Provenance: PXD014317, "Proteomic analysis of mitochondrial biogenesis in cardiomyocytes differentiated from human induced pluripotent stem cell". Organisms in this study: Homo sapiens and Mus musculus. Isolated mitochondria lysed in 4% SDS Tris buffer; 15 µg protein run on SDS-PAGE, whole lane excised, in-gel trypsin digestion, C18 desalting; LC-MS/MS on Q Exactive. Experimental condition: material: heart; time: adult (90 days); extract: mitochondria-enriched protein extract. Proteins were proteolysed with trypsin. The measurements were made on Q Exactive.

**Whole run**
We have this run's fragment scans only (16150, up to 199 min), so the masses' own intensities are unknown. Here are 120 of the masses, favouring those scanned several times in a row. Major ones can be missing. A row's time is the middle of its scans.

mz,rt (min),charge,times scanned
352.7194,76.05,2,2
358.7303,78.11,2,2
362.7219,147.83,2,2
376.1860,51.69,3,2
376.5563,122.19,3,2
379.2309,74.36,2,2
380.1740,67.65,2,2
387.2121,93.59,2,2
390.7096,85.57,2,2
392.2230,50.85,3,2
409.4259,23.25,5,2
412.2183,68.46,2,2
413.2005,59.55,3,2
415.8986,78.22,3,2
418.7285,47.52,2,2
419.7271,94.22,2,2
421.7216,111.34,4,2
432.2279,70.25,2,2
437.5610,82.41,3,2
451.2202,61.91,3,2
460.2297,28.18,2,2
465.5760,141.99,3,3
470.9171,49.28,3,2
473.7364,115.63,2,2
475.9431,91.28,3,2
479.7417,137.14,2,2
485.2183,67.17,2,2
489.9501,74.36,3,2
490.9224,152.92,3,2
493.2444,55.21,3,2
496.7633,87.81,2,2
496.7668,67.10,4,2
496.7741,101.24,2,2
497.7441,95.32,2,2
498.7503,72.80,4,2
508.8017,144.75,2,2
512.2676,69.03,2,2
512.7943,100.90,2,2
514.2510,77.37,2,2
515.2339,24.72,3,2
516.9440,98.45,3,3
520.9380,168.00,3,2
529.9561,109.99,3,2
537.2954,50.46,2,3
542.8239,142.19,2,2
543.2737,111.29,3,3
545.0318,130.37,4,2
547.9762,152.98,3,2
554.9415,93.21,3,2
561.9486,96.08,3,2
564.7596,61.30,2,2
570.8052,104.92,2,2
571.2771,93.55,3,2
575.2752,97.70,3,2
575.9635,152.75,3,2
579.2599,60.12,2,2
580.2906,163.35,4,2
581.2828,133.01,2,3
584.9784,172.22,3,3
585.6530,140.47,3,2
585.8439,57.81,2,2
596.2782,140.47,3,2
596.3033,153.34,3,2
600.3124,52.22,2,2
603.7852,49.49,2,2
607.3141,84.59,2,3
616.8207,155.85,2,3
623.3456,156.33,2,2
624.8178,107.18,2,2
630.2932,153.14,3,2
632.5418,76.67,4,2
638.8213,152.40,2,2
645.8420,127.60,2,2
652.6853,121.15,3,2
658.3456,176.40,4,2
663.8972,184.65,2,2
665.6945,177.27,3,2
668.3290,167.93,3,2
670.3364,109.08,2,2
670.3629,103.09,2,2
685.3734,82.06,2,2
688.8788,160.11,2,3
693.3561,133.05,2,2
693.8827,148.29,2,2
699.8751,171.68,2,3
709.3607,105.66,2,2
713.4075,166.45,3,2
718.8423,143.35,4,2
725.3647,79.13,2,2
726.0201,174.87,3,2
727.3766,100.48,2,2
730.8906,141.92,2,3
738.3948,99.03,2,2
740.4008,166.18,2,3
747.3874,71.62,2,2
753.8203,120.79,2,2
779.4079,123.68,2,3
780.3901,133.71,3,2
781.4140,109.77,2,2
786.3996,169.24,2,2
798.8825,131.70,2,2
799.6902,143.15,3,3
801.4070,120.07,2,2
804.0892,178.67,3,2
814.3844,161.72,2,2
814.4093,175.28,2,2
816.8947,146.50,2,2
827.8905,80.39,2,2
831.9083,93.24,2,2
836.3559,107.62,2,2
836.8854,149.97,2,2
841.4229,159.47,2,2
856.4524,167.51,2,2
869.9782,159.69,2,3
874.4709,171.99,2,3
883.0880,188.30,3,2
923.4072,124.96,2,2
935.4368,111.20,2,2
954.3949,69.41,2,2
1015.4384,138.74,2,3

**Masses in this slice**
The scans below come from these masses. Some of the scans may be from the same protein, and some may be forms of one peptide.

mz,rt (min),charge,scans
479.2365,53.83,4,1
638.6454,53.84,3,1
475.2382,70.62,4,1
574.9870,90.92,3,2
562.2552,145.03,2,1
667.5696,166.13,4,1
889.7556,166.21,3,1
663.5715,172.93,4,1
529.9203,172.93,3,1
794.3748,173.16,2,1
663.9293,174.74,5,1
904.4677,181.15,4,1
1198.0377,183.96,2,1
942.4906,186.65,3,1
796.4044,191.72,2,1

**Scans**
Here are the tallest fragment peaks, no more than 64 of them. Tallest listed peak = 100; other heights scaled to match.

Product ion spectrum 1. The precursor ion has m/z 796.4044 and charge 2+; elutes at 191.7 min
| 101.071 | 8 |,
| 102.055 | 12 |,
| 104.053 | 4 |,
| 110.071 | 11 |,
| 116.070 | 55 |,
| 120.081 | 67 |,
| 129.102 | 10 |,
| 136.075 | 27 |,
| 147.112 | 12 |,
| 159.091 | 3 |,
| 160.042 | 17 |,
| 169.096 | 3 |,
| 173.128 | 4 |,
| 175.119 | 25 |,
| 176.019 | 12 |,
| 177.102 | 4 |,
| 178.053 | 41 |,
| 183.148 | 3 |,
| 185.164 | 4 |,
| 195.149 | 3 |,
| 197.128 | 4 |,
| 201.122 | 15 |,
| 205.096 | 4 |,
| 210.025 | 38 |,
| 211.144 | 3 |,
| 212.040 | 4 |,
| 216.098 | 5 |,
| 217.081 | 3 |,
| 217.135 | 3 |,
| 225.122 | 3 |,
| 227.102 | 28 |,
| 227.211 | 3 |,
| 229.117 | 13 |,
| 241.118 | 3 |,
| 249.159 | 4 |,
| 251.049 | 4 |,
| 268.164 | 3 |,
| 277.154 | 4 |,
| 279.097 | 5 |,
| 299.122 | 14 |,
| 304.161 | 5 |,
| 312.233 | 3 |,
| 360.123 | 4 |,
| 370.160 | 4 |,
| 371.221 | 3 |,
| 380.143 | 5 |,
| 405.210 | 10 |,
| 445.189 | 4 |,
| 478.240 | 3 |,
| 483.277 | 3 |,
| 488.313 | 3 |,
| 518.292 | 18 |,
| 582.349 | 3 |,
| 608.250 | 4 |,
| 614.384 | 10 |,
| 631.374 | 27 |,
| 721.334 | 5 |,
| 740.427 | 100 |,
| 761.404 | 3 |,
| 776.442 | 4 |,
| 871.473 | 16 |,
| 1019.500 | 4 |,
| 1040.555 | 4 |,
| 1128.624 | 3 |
Likeliest peptide: AETLSAEMQILTER - high
Source protein: Hyaluronan mediated motility receptor (Hmmr, Q00547)
Marked peaks:
y1 175.119
y2 304.161
y3 405.210
y4 518.292
y5 631.374
Imm-Q 101.071
Imm-E 102.055
Imm-M 104.053

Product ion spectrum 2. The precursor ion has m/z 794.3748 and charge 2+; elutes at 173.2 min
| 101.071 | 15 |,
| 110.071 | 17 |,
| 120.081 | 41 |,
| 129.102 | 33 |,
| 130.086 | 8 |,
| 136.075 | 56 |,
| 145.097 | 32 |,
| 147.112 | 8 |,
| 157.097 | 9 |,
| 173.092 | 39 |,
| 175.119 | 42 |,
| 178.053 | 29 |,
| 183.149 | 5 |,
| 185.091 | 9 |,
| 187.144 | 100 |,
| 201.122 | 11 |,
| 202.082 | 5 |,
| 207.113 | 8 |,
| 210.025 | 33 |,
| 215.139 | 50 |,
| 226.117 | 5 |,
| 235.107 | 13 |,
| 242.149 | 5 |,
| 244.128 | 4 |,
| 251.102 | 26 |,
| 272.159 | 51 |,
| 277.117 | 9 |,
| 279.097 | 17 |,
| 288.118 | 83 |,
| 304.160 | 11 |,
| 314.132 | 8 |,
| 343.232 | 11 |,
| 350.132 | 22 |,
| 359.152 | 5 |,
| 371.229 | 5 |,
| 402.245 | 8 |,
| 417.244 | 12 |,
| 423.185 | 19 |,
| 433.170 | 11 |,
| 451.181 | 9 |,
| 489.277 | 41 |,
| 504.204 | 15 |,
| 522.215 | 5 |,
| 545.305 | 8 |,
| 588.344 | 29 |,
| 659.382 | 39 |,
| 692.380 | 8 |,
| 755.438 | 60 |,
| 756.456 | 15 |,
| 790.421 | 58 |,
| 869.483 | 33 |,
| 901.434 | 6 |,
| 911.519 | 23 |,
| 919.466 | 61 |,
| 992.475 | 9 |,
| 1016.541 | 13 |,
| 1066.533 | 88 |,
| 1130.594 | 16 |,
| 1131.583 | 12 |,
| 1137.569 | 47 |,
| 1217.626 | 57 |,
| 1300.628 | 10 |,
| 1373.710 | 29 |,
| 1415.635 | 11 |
Likeliest peptide: TADYAFEMAVSNIR - very high
Source protein: Hydroxyacid-oxoacid transhydrogenase, mitochondrial (Adhfe1, Q8R0N6)
Marked peaks:
y1 175.119
y3 402.245
y4 489.277
y5 588.344
y6 659.382
y7 790.421
y8 919.466
y9 1066.533
y10 1137.569
y11 1300.628
b2 173.092
b3 288.118
b4 451.181
b5 522.215
b4-H2O 433.170
b5-H2O 504.204
a2 145.097
a4 423.185
SN internal 202.082
YA-CO internal 207.113
YA internal 235.107
DY-CO internal 251.102
FE internal 277.117
DY internal 279.097
ADY internal 350.132
Imm-F 120.081
Imm-Y 136.075
Probably mixed in: TIGVSNFNPLQIER, charge 2, m/z 794.43; its peaks: b2 215.139, b3 272.159, y2 304.160, b4 371.229, y3 417.244, y4 545.305, y6 755.438, y7 869.483, y9 1130.594, y10 1217.626, y12 1373.710

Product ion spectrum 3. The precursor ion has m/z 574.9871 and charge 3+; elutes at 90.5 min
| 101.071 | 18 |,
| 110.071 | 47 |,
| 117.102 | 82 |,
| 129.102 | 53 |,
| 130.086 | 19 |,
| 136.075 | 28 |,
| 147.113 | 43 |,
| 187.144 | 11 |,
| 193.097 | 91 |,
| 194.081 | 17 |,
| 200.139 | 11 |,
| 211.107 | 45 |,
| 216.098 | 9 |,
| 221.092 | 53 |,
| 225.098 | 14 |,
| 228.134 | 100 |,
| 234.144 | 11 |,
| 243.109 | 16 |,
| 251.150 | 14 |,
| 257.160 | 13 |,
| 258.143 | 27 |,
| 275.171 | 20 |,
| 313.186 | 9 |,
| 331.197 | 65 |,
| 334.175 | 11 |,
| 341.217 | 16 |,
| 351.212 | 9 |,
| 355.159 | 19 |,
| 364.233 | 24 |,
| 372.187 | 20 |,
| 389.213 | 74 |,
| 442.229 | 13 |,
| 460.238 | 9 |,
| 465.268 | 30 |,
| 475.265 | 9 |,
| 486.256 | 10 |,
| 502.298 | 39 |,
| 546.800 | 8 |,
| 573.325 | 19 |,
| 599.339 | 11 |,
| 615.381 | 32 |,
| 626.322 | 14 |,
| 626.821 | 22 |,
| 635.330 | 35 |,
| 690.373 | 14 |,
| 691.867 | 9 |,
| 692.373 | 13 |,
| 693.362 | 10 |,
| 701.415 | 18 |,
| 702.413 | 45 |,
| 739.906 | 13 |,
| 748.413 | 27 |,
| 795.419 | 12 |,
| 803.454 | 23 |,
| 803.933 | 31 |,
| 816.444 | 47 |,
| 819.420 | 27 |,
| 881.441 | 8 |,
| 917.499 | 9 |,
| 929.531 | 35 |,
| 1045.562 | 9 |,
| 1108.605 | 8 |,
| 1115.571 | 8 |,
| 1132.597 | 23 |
Likeliest peptide: VQLLHSQNTSLINQK - very high
Source protein: Myosin-6 (Myh6, Q02566) (or a close relative)
Marked peaks:
y1 147.113
y2 275.171
y3 389.213
y4 502.298
y5 615.381
y6 702.413
y7 803.454
y8 917.499
y9 1045.562
y10 1132.597
y11^2 635.330
y12^2 691.867
y13^2 748.413
b2 228.134
b3 341.217
y1-H2O 129.102
y1-NH3 130.086
y2-H2O 257.160
y2-NH3 258.143
y3-NH3 372.187
y10-NH3 1115.571
y11-H2O^2 626.322
y11-NH3^2 626.821
y13-NH3^2 739.906
y14-NH3^2 803.933
b2-NH3 211.107
a2 200.139
SQ internal 216.098
HS internal 225.098
QN internal 243.109
LH internal 251.150
LLH internal 364.233
Imm-Q 101.071
Imm-H 110.071
y12^2 isotope 692.373
Probably mixed in: GYLDKLEPSK, charge 2, m/z 575.31; its peaks: b2 221.092, y2 234.144, y3 331.197, b3 334.175, y4 460.238, y5 573.325, y6 701.415, y7 816.444, b7 819.420, y8 929.531

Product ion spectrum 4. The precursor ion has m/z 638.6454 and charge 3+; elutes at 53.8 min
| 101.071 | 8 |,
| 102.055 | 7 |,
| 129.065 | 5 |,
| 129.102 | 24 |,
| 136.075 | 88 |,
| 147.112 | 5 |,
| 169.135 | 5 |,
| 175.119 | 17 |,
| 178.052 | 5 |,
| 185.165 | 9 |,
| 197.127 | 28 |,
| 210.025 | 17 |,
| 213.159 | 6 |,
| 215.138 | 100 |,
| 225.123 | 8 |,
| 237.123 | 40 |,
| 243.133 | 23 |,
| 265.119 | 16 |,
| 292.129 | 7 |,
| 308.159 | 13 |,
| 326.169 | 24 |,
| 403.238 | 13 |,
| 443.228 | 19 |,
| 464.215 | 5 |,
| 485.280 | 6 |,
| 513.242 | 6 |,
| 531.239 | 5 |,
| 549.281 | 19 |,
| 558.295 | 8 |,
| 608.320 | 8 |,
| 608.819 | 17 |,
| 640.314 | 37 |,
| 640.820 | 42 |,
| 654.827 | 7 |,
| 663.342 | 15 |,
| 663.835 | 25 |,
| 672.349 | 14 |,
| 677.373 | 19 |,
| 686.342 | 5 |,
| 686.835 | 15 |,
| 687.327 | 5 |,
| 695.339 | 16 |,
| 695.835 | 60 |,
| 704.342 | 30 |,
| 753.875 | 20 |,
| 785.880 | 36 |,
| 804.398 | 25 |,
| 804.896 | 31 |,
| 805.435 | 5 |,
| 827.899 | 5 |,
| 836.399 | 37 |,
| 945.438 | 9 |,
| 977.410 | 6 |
Likeliest peptide: ELTYQTEEDKKNLM(ox)R - very high
Source protein: Myosin-6 (Myh6, Q02566)
Marked peaks:
y1 175.119
y4 549.281
y5 677.373
y6^2 403.238
y10^2 640.314
y11^2 704.342
y12^2 785.880
y13^2 836.399
b2 243.133
y4-CH4SO 485.280
y10-CH4SO^2 608.320
y11-CH4SO^2 672.349
y11-H2O^2 695.339
y11-NH3^2 695.835
y12-CH4SO^2 753.875
y13-CH4SO^2 804.398
y13-NH3^2 827.899
b2-H2O 225.123
b3-H2O 326.169
b8-NH3 977.410
a1 102.055
a2 215.138
TY-CO internal 237.123
TY internal 265.119
YQ internal 292.129
Imm-Q 101.071
Imm-Y 136.075
y10^2 isotope 640.820
y13-CH4SO^2 isotope 804.896

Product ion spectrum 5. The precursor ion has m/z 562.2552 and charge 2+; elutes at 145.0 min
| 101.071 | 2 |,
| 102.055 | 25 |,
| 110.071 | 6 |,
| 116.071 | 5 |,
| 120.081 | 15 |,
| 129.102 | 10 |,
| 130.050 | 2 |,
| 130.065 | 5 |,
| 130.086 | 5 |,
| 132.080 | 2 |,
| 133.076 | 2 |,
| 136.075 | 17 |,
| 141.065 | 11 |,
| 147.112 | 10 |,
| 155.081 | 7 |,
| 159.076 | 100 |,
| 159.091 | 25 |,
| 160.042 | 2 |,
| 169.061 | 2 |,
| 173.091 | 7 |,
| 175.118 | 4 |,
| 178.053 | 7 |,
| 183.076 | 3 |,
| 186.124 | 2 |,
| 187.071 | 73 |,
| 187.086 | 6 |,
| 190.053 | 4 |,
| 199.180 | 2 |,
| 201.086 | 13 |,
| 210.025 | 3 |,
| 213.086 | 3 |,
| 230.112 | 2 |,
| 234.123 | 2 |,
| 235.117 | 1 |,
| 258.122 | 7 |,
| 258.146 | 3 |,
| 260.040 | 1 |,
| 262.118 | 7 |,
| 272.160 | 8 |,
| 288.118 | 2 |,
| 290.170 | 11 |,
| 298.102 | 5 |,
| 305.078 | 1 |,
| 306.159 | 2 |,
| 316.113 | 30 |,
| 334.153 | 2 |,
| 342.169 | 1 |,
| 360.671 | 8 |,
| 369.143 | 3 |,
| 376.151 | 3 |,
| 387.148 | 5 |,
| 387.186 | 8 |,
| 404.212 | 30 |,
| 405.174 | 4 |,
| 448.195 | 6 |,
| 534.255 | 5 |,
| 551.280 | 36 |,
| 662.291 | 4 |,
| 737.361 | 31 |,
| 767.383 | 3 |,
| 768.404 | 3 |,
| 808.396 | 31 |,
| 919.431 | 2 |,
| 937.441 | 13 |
Likeliest peptide: DAEAWFQEK - very high
Source protein: Keratin, type I cytoskeletal 25 (Krt25, Q8VCW2) (or a close relative), a common contaminant
Marked peaks:
y1 147.112
y3 404.212
y4 551.280
y5 737.361
y6 808.396
y7 937.441
b2 187.071
b3 316.113
b4 387.148
y1-H2O 129.102
y1-NH3 130.086
y2-H2O 258.146
y3-NH3 387.186
y4-NH3 534.255
y5-NH3^2 360.671
y7-H2O 919.431
b2-H2O 169.061
b3-H2O 298.102
b4-H2O 369.143
a2 159.076
a3 288.118
AE-CO internal 173.091
AE-H2O internal 183.076
AE internal 201.086
AW internal 258.122
WF-CO internal 306.159
WF internal 334.153
FQE internal 405.174
Imm-Q 101.071
Imm-E 102.055
Imm-F 120.081
Imm-W 159.091

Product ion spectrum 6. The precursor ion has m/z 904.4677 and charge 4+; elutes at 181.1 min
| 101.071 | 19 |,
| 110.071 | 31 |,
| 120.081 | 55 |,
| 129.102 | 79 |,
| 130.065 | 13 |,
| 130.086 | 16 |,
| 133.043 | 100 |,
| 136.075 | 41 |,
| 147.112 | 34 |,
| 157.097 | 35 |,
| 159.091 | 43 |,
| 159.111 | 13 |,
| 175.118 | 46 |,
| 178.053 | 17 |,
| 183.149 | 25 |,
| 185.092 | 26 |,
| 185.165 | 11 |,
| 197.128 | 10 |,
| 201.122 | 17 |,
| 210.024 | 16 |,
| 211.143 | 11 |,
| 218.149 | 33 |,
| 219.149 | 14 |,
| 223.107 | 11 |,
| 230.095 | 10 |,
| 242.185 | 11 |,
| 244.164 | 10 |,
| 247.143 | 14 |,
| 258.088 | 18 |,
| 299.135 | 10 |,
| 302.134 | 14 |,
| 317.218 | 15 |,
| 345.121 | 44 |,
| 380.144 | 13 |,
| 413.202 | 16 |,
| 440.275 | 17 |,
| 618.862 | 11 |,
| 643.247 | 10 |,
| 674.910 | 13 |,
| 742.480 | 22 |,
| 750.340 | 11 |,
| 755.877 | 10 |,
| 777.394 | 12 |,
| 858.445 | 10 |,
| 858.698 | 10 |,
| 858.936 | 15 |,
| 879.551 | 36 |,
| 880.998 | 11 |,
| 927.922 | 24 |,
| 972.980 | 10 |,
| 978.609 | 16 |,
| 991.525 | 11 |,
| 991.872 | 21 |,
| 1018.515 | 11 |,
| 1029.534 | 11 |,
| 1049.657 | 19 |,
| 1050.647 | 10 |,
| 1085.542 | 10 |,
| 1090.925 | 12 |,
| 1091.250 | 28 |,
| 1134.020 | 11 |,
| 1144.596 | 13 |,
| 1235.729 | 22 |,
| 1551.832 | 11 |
Likeliest peptide: SPC(cam)PSNPIQRPAYQGSNPISDIWAVHALQIVAK - high
Source protein: Hydroxyacid-oxoacid transhydrogenase, mitochondrial (Adhfe1, Q8R0N6)
Marked peaks:
y1 147.112
y2 218.149
y3 317.218
y3^2 159.111
y7 742.480
y8 879.551
y8^2 440.275
y9 978.609
y10 1049.657
y11 1235.729
y12^2 674.910
y16^2 880.998
y27^3 991.525
y30^3 1090.925
y31^4 858.445
b2 185.092
b3 345.121
b6 643.247
b17^2 927.922
b21^2 1134.020
y1-H2O 129.102
y1-NH3 130.086
y2-NH3 201.122
a2 157.097
PI-CO internal 183.149
PI internal 211.143
PC(cam)-CO internal 230.095
PC(cam) internal 258.088
PSN internal 299.135
PISD internal 413.202
Imm-Q 101.071
Imm-H 110.071
Imm-C(cam) 133.043
Imm-Y 136.075
Imm-W 159.091
y31^4 isotope 858.698

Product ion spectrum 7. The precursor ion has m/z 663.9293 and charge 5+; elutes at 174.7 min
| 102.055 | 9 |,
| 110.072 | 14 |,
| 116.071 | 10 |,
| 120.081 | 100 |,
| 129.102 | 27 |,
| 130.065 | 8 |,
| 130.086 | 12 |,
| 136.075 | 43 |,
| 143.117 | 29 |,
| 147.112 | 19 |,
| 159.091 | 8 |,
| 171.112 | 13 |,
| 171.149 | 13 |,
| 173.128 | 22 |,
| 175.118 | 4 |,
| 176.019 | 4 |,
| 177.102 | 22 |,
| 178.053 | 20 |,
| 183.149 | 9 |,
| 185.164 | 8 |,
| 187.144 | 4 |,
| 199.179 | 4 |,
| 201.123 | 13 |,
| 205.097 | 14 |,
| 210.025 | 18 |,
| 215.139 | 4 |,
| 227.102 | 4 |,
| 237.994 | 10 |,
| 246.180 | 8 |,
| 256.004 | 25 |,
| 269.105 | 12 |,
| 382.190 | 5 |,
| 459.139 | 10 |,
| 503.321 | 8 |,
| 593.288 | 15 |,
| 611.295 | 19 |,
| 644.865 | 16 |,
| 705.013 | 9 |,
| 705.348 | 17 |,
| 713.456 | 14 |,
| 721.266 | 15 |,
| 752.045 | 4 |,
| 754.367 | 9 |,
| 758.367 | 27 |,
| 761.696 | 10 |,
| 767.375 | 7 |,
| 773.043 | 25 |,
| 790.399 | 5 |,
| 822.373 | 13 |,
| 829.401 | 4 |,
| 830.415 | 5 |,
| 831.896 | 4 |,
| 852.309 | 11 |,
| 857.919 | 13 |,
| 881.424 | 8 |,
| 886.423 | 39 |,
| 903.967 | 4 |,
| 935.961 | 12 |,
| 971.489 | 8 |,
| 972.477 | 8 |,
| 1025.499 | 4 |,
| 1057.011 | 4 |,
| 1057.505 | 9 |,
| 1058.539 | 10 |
Likeliest peptide: MHLASAFAGIGFGNAGVHLC(cam)HGM(ox)SYPISGLVK - high
Source protein: Hydroxyacid-oxoacid transhydrogenase, mitochondrial (Adhfe1, Q8R0N6)
Marked peaks:
y1 147.112
y2 246.180
y5 503.321
y7 713.456
y15^2 857.919
y17^2 935.961
y18^2 971.489
y20^2 1057.011
y20^3 705.013
y22^3 773.043
b2 269.105
b3 382.190
b6 611.295
b7 758.367
b8 829.401
b9 886.423
y1-H2O 129.102
y1-NH3 130.086
y17-CH4SO^2 903.967
b6-H2O 593.288
GI-CO internal 143.117
GI internal 171.112
IS-CO internal 173.128
GF-CO internal 177.102
IS internal 201.123
GF internal 205.097
Imm-H 110.072
Imm-F 120.081
Imm-Y 136.075
y20^3 isotope 705.348
y20^2 isotope 1057.505

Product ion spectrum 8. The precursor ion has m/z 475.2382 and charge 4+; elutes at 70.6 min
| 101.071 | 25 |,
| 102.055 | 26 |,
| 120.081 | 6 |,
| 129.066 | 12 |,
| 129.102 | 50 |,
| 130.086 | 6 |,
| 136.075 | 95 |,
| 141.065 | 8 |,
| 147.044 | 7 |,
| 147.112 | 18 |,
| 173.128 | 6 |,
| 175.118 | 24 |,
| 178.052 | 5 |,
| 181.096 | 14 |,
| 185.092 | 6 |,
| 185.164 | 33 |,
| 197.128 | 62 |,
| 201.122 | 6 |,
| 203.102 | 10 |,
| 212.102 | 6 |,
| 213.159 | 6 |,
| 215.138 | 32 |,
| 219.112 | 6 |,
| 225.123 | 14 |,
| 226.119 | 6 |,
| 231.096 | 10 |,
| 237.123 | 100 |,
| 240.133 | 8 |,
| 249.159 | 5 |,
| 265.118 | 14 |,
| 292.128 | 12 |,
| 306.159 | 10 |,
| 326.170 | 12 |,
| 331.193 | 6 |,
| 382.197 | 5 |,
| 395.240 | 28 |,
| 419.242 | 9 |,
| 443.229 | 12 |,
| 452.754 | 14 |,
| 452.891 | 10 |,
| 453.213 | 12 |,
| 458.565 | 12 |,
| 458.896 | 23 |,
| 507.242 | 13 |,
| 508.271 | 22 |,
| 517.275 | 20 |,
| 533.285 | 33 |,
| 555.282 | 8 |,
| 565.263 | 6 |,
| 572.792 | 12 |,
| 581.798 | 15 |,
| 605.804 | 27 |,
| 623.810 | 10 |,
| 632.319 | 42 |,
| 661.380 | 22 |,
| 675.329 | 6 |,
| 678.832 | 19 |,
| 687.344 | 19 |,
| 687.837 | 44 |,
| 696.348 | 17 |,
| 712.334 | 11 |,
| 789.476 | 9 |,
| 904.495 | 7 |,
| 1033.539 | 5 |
Relative to scan 4, the neutral mass is about 15.99 Da lighter. Shared peaks include scan 4's y1. Shifted by that mass, divided by the ion's charge: that scan's y4 to 533.285, y5 to 661.380, y6^2 to 395.240, y10^2 to 632.319, y11^2 to 696.348.
Likeliest peptide: ELTYQTEEDKKNLMR - very high
Source protein: Myosin-6 (Myh6, Q02566)
Marked peaks:
y1 175.118
y2 306.159
y3 419.242
y4 533.285
y5 661.380
y5^2 331.193
y6 789.476
y6^2 395.240
y7 904.495
y7^2 452.754
y8 1033.539
y8^2 517.275
y9^2 581.798
y10^2 632.319
y11^2 696.348
b4 507.242
y8-H2O^2 508.271
y9-H2O^2 572.792
y10-NH3^2 623.810
y11-H2O^2 687.344
y11-NH3^2 687.837
b2-H2O 225.123
b3-H2O 326.170
a1 102.055
a2 215.138
TE-CO internal 203.102
TE internal 231.096
TY-CO internal 237.123
TY internal 265.118
YQ internal 292.128
Imm-Q 101.071
Imm-Y 136.075

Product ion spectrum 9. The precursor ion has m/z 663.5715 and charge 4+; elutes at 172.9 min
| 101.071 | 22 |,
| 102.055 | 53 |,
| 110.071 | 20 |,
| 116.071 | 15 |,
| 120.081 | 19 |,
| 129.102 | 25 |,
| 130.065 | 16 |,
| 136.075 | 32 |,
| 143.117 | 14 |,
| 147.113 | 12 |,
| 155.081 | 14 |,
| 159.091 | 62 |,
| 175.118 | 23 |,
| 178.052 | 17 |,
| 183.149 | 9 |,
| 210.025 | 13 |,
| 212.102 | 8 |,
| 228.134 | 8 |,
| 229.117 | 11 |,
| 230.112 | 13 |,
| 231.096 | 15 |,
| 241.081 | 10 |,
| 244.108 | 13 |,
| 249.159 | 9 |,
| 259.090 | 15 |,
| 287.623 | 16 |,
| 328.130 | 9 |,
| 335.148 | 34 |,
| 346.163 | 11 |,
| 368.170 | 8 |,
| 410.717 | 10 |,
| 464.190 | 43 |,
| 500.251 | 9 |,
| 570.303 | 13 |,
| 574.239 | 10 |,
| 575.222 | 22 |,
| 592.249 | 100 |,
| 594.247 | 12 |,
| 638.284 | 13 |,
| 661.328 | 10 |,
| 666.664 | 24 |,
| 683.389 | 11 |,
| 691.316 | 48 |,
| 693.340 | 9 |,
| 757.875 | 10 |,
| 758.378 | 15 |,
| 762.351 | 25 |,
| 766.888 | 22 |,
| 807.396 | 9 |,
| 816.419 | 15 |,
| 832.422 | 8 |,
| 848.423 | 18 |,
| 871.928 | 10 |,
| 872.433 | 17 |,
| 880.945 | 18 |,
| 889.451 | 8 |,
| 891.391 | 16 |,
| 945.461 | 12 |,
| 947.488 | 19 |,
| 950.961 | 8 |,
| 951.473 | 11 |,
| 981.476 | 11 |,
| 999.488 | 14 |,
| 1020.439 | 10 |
Likeliest peptide: KKMESDLTQLQTEVEEAVQEC(cam)R - very high
Source protein: Myosin-6 (Myh6, Q02566)
Marked peaks:
y1 175.118
y2 335.148
y3 464.190
y4 592.249
y5 691.316
y5^2 346.163
y6 762.351
y7 891.391
y8 1020.439
b2^2 129.102
b7 832.422
b13^2 766.888
b14^2 816.419
b15^2 880.945
b16^2 945.461
y4-H2O 574.239
y4-NH3 575.222
y4-H2O^2 287.623
b4-NH3 500.251
b13-H2O^2 757.875
b13-NH3^2 758.378
b15-H2O^2 871.928
b15-NH3^2 872.433
TQ-H2O internal 212.102
VQ internal 228.134
DL internal 229.117
TQ internal 230.112
TE internal 231.096
EE-H2O internal 241.081
EE internal 259.090
Imm-Q 101.071
Imm-E 102.055

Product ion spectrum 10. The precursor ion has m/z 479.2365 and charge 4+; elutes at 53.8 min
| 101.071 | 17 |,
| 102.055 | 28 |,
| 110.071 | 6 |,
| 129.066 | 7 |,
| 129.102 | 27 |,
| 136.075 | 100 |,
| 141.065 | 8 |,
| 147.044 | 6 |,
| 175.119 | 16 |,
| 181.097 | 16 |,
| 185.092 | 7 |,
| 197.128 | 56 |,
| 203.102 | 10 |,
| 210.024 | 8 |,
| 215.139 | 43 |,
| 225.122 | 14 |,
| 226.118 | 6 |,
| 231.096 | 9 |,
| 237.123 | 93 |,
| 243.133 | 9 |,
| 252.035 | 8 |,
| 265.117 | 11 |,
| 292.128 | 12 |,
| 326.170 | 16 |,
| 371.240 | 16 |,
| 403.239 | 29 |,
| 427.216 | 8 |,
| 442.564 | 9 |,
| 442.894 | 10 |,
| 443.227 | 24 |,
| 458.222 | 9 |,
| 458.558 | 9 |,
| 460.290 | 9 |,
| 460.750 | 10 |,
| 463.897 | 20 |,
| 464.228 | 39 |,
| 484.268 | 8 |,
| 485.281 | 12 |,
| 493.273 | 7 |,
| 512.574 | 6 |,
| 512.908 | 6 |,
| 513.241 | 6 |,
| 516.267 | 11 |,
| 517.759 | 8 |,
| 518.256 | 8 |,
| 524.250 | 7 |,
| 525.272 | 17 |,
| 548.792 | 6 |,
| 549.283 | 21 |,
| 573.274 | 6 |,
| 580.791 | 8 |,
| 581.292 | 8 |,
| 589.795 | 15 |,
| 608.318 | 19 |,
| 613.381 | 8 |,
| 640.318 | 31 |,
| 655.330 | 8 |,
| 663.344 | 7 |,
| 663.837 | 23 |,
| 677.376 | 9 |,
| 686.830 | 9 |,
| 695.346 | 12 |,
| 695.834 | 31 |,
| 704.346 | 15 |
The same neutral mass as scan 4, in a different charge state and at about the same time. Recurring here: that scan's b2, y1, y4, y5, y6^2, y10^2 and y11^2.
Likeliest peptide: ELTYQTEEDKKNLM(ox)R - very high
Source protein: Myosin-6 (Myh6, Q02566)
Marked peaks:
y1 175.119
y4 549.283
y5 677.376
y6^2 403.239
y7^2 460.750
y8^2 525.272
y9^2 589.795
y10^2 640.318
y10^3 427.216
y11^2 704.346
y12^3 524.250
b2 243.133
y3-CH4SO 371.240
y4-CH4SO 485.281
y5-CH4SO 613.381
y8-CH4SO^2 493.273
y8-H2O^2 516.267
y9-H2O^2 580.791
y10-CH4SO^2 608.318
y11-H2O^2 695.346
y11-NH3^2 695.834
b2-H2O 225.122
b3-H2O 326.170
a1 102.055
a2 215.139
TE-CO internal 203.102
TE internal 231.096
TY-CO internal 237.123
TY internal 265.117
YQ internal 292.128
Imm-Q 101.071
Imm-Y 136.075
y9-H2O^2 isotope 581.292

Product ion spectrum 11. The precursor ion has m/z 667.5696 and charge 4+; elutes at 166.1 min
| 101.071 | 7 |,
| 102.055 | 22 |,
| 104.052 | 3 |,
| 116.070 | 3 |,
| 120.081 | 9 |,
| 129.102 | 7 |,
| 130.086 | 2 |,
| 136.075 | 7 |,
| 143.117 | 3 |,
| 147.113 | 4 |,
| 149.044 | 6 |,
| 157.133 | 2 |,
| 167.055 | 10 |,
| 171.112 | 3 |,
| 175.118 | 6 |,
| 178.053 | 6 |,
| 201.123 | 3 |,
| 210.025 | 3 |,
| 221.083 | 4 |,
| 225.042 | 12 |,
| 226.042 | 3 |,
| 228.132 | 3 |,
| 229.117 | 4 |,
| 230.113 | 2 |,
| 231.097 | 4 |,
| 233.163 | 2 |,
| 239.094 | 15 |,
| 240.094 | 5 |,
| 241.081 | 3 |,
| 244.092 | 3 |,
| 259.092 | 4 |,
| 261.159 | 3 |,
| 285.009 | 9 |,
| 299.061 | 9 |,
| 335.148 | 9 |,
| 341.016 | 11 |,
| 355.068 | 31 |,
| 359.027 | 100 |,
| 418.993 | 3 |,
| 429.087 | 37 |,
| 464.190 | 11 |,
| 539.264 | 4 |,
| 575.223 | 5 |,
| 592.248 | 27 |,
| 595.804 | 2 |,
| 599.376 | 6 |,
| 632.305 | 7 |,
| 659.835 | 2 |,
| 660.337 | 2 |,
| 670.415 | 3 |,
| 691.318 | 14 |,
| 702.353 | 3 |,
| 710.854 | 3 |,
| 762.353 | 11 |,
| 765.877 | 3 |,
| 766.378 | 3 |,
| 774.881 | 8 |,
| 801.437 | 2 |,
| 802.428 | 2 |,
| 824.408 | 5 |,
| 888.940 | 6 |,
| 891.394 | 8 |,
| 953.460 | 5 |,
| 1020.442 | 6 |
Relative to scan 9, the neutral mass is about 15.99 Da heavier. Shared peaks include that scan's y1, y2, y3, y4, y5, y6, y7 and y8. Shifted by that mass, divided by the ion's charge: that scan's b13^2 to 774.881, b14^2 to 824.408, b15^2 to 888.940, b16^2 to 953.460.
Likeliest peptide: KKM(ox)ESDLTQLQTEVEEAVQEC(cam)R - very high
Source protein: Myosin-6 (Myh6, Q02566)
Marked peaks:
y1 175.118
y2 335.148
y3 464.190
y4 592.248
y5 691.318
y6 762.353
y7 891.394
y8 1020.442
b2^2 129.102
b9^2 539.264
b10^2 595.804
b11^2 659.835
b13^2 774.881
b14^2 824.408
b15^2 888.940
b16^2 953.460
y4-NH3 575.223
b13-H2O^2 765.877
Imm-Q 101.071
Imm-E 102.055
Imm-M 104.052
b11^2 isotope 660.337
b13-H2O^2 isotope 766.378

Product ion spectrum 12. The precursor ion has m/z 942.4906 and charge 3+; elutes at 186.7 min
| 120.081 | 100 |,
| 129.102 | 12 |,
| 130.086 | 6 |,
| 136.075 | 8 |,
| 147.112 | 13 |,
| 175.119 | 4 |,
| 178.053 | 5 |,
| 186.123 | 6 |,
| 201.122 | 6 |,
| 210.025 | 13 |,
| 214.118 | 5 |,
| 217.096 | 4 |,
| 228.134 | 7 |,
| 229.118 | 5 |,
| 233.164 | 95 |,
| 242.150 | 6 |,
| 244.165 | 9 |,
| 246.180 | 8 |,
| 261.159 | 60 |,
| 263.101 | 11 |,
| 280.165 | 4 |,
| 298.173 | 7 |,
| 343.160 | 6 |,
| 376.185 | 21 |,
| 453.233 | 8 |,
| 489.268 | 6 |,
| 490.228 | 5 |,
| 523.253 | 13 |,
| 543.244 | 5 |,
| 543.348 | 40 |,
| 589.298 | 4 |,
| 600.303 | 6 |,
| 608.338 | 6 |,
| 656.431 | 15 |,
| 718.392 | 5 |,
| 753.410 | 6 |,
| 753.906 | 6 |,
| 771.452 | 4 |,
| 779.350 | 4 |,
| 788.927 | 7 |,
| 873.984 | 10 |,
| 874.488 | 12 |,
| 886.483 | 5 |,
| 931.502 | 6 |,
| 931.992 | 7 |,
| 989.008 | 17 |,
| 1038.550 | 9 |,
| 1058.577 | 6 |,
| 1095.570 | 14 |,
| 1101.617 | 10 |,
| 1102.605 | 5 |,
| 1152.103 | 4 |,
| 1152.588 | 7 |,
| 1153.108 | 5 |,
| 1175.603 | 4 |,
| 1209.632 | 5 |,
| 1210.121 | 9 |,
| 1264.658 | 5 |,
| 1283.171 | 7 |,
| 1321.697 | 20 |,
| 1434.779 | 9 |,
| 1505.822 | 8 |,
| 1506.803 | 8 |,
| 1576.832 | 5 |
Likeliest peptide: FLFDLNVDDGLAALGYSKDDIPSLVK - very high
Source protein: Hydroxyacid-oxoacid transhydrogenase, mitochondrial (Adhfe1, Q8R0N6)
Marked peaks:
y1 147.112
y2 246.180
y5 543.348
y6 656.431
y7 771.452
y8 886.483
y10 1101.617
y11 1264.658
y12 1321.697
y13 1434.779
y14 1505.822
y14^2 753.410
y15 1576.832
y15^2 788.927
y17^2 873.984
y18^2 931.502
y19^2 989.008
y20^2 1038.550
y21^2 1095.570
y22^2 1152.103
y23^2 1209.632
y24^2 1283.171
b2 261.159
b4 523.253
y1-H2O 129.102
y1-NH3 130.086
a2 233.164
NV-CO internal 186.123
SL internal 201.122
NV internal 214.118
LN internal 228.134
DL internal 229.118
GLA internal 242.150
FD internal 263.101
IPS-H2O internal 280.165
IPS internal 298.173
DLN internal 343.160
LFD internal 376.185
LFDL internal 489.268
FDLN internal 490.228
Imm-F 120.081
Imm-Y 136.075
y14^2 isotope 753.906
y17^2 isotope 874.488

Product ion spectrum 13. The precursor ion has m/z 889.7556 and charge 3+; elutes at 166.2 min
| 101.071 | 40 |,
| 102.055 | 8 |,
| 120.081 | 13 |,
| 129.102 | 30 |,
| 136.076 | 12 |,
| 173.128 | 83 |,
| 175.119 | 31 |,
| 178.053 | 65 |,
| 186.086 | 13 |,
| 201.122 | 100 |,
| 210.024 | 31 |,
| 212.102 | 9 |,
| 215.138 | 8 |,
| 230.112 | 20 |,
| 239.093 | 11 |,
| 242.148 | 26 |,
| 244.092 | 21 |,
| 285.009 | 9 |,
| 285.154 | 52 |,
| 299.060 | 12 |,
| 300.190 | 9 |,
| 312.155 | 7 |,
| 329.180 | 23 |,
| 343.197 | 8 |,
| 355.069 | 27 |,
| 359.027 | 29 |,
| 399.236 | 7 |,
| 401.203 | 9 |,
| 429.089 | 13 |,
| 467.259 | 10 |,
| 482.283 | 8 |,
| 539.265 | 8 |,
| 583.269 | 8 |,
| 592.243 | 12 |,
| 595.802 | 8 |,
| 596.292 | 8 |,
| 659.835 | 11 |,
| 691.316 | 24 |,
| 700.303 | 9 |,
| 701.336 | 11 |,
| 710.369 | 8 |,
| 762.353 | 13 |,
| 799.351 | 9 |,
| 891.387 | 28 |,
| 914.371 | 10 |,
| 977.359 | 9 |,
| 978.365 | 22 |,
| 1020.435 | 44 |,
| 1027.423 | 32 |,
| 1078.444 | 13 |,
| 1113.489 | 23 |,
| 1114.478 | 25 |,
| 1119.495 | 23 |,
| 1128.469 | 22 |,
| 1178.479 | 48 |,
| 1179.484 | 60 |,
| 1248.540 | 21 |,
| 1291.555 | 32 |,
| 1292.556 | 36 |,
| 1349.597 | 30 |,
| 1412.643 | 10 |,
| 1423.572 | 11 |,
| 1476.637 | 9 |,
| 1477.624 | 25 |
The same neutral mass as scan 11, at another charge and at about the same time. Recurring here: that scan's b10^2, b11^2, y1, y4, y5, y6, y7 and y8.
Likeliest peptide: KKM(ox)ESDLTQLQTEVEEAVQEC(cam)R - very high
Source protein: Myosin-6 (Myh6, Q02566)
Marked peaks:
y1 175.119
y4 592.243
y5 691.316
y6 762.353
y7 891.387
y8 1020.435
y9 1119.495
y10 1248.540
y11 1349.597
b2^2 129.102
b9^2 539.265
b10^2 595.802
b11^2 659.835
b12^2 710.369
LTQ internal 343.197
Imm-Q 101.071
Imm-E 102.055

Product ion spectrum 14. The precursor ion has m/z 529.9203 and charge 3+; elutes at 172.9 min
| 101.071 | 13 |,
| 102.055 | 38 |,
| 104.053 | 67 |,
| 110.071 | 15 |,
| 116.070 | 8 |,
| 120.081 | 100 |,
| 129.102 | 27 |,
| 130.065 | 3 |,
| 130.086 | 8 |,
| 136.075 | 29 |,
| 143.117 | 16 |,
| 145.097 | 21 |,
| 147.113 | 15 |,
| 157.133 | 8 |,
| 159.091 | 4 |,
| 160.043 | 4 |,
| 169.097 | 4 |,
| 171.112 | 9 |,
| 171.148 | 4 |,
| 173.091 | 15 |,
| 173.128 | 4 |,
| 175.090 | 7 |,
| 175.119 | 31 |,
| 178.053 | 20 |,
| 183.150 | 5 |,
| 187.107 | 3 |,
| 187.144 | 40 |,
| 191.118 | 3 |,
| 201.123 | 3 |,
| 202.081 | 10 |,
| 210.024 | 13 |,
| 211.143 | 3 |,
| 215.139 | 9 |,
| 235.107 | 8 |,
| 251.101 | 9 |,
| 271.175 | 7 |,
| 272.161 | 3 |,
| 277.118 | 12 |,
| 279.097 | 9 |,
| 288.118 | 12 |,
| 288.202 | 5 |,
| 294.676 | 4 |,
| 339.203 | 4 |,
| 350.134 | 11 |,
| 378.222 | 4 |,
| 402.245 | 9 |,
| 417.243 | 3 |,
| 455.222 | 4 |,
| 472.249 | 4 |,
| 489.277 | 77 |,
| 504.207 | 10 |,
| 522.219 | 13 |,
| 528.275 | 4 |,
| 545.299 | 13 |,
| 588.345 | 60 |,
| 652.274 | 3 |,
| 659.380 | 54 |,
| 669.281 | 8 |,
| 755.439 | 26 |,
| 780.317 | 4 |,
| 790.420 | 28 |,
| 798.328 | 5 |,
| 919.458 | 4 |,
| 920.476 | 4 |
The same neutral mass as scan 2, in a different charge state and at about the same time. Shared peaks include that scan's b5, y1, y3, y4, y5, y6, y7 and y8.
Likeliest peptide: TADYAFEMAVSNIR - very high
Source protein: Hydroxyacid-oxoacid transhydrogenase, mitochondrial (Adhfe1, Q8R0N6)
Marked peaks:
y1 175.119
y2 288.202
y3 402.245
y4 489.277
y5 588.345
y5^2 294.676
y6 659.380
y7 790.420
y8 919.458
b2 173.091
b3 288.118
b5 522.219
b6 669.281
b7 798.328
y2-NH3 271.175
y4-NH3 472.249
b5-H2O 504.207
b7-H2O 780.317
a2 145.097
AV-CO internal 143.117
VS-H2O internal 169.097
AV internal 171.112
VS internal 187.107
SN internal 202.081
YA internal 235.107
DY-CO internal 251.101
FE internal 277.118
DY internal 279.097
ADY internal 350.134
Imm-E 102.055
Imm-M 104.053
Imm-F 120.081
Imm-Y 136.075

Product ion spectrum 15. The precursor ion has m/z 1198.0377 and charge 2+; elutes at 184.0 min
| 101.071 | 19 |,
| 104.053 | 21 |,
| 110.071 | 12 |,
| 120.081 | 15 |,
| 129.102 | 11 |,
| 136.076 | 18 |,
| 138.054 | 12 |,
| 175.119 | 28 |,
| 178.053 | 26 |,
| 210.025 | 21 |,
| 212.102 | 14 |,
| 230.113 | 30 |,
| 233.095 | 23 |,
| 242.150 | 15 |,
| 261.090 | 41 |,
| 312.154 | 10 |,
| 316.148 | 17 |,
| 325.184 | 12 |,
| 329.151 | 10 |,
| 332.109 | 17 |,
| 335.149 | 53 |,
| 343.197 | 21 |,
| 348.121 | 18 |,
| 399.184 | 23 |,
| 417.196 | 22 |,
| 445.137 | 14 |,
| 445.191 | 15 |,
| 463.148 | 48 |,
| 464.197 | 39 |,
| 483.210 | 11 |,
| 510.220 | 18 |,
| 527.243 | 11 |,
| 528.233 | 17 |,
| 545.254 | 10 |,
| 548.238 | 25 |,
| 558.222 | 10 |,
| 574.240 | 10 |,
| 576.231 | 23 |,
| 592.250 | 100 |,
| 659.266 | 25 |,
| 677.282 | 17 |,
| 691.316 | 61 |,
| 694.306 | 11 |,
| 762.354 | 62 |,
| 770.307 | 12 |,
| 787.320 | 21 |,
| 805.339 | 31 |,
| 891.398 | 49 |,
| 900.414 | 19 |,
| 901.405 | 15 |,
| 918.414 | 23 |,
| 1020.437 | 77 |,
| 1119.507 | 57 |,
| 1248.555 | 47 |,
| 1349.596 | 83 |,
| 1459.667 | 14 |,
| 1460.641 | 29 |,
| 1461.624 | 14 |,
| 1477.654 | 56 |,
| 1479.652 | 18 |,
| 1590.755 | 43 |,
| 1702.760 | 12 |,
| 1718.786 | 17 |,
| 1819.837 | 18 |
Relative to scan 9, the neutral mass is about 256.20 Da lighter. Shared peaks include that scan's y1, y2, y4, y5, y6, y7 and y8. Shifted by that mass: that scan's b7 to 576.231 (b5 here).
Likeliest peptide: MESDLTQLQTEVEEAVQEC(cam)R - very high
Source protein: Myosin-6 (Myh6, Q02566)
Marked peaks:
y1 175.119
y2 335.149
y4 592.250
y5 691.316
y6 762.354
y7 891.398
y8 1020.437
y9 1119.507
y10 1248.555
y11 1349.596
y12 1477.654
y14 1718.786
y15 1819.837
b2 261.090
b3 348.121
b4 463.148
b5 576.231
b6 677.282
b7 805.339
b8 918.414
y4-H2O 574.240
b4-H2O 445.137
b5-H2O 558.222
b6-H2O 659.266
b7-H2O 787.320
b8-H2O 900.414
a2 233.095
a5 548.238
TQ-H2O internal 212.102
TQ internal 230.113
QL internal 242.150
SDL internal 316.148
LTQ-H2O internal 325.184
ESD internal 332.109
LTQ internal 343.197
SDLT internal 417.196
ESDL internal 445.191
Imm-Q 101.071
Imm-M 104.053

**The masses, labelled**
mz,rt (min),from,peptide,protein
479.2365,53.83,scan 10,ELTYQTEEDKKNLM(ox)R,Myh6
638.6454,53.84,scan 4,ELTYQTEEDKKNLM(ox)R,Myh6
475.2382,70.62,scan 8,ELTYQTEEDKKNLMR,Myh6
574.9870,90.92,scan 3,VQLLHSQNTSLINQK,Myh6 (or a close relative)
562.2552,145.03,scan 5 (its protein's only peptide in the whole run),DAEAWFQEK,"Krt25 (or a close relative), a contaminant (rests on one peptide)"
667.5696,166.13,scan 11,KKM(ox)ESDLTQLQTEVEEAVQEC(cam)R,Myh6
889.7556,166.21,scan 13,KKM(ox)ESDLTQLQTEVEEAVQEC(cam)R,Myh6
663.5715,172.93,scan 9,KKMESDLTQLQTEVEEAVQEC(cam)R,Myh6
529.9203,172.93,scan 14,TADYAFEMAVSNIR,Adhfe1
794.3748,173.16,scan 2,TADYAFEMAVSNIR,Adhfe1
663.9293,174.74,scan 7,MHLASAFAGIGFGNAGVHLC(cam)HGM(ox)SYPISGLVK,Adhfe1
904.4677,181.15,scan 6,SPC(cam)PSNPIQRPAYQGSNPISDIWAVHALQIVAK,Adhfe1
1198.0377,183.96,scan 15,MESDLTQLQTEVEEAVQEC(cam)R,Myh6
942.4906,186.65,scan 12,FLFDLNVDDGLAALGYSKDDIPSLVK,Adhfe1
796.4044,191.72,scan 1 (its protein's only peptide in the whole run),AETLSAEMQILTER,Hmmr (rests on one peptide)

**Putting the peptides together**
- Scans 2, 6, 7, 12 and 14: 4 peptides of Hydroxyacid-oxoacid transhydrogenase, mitochondrial (Adhfe1, Q8R0N6). These scans cover residues 40-53, 258-290, 308-339 and 408-433 of its 465 residues.
- Scans 3, 4, 8, 9, 10, 11, 13 and 15: 4 peptides of Myosin-6 (Myh6, Q02566). These scans cover residues 1715-1751 and 1851-1865 of its 1938 residues. 1 of the peptides could also come from a close relative.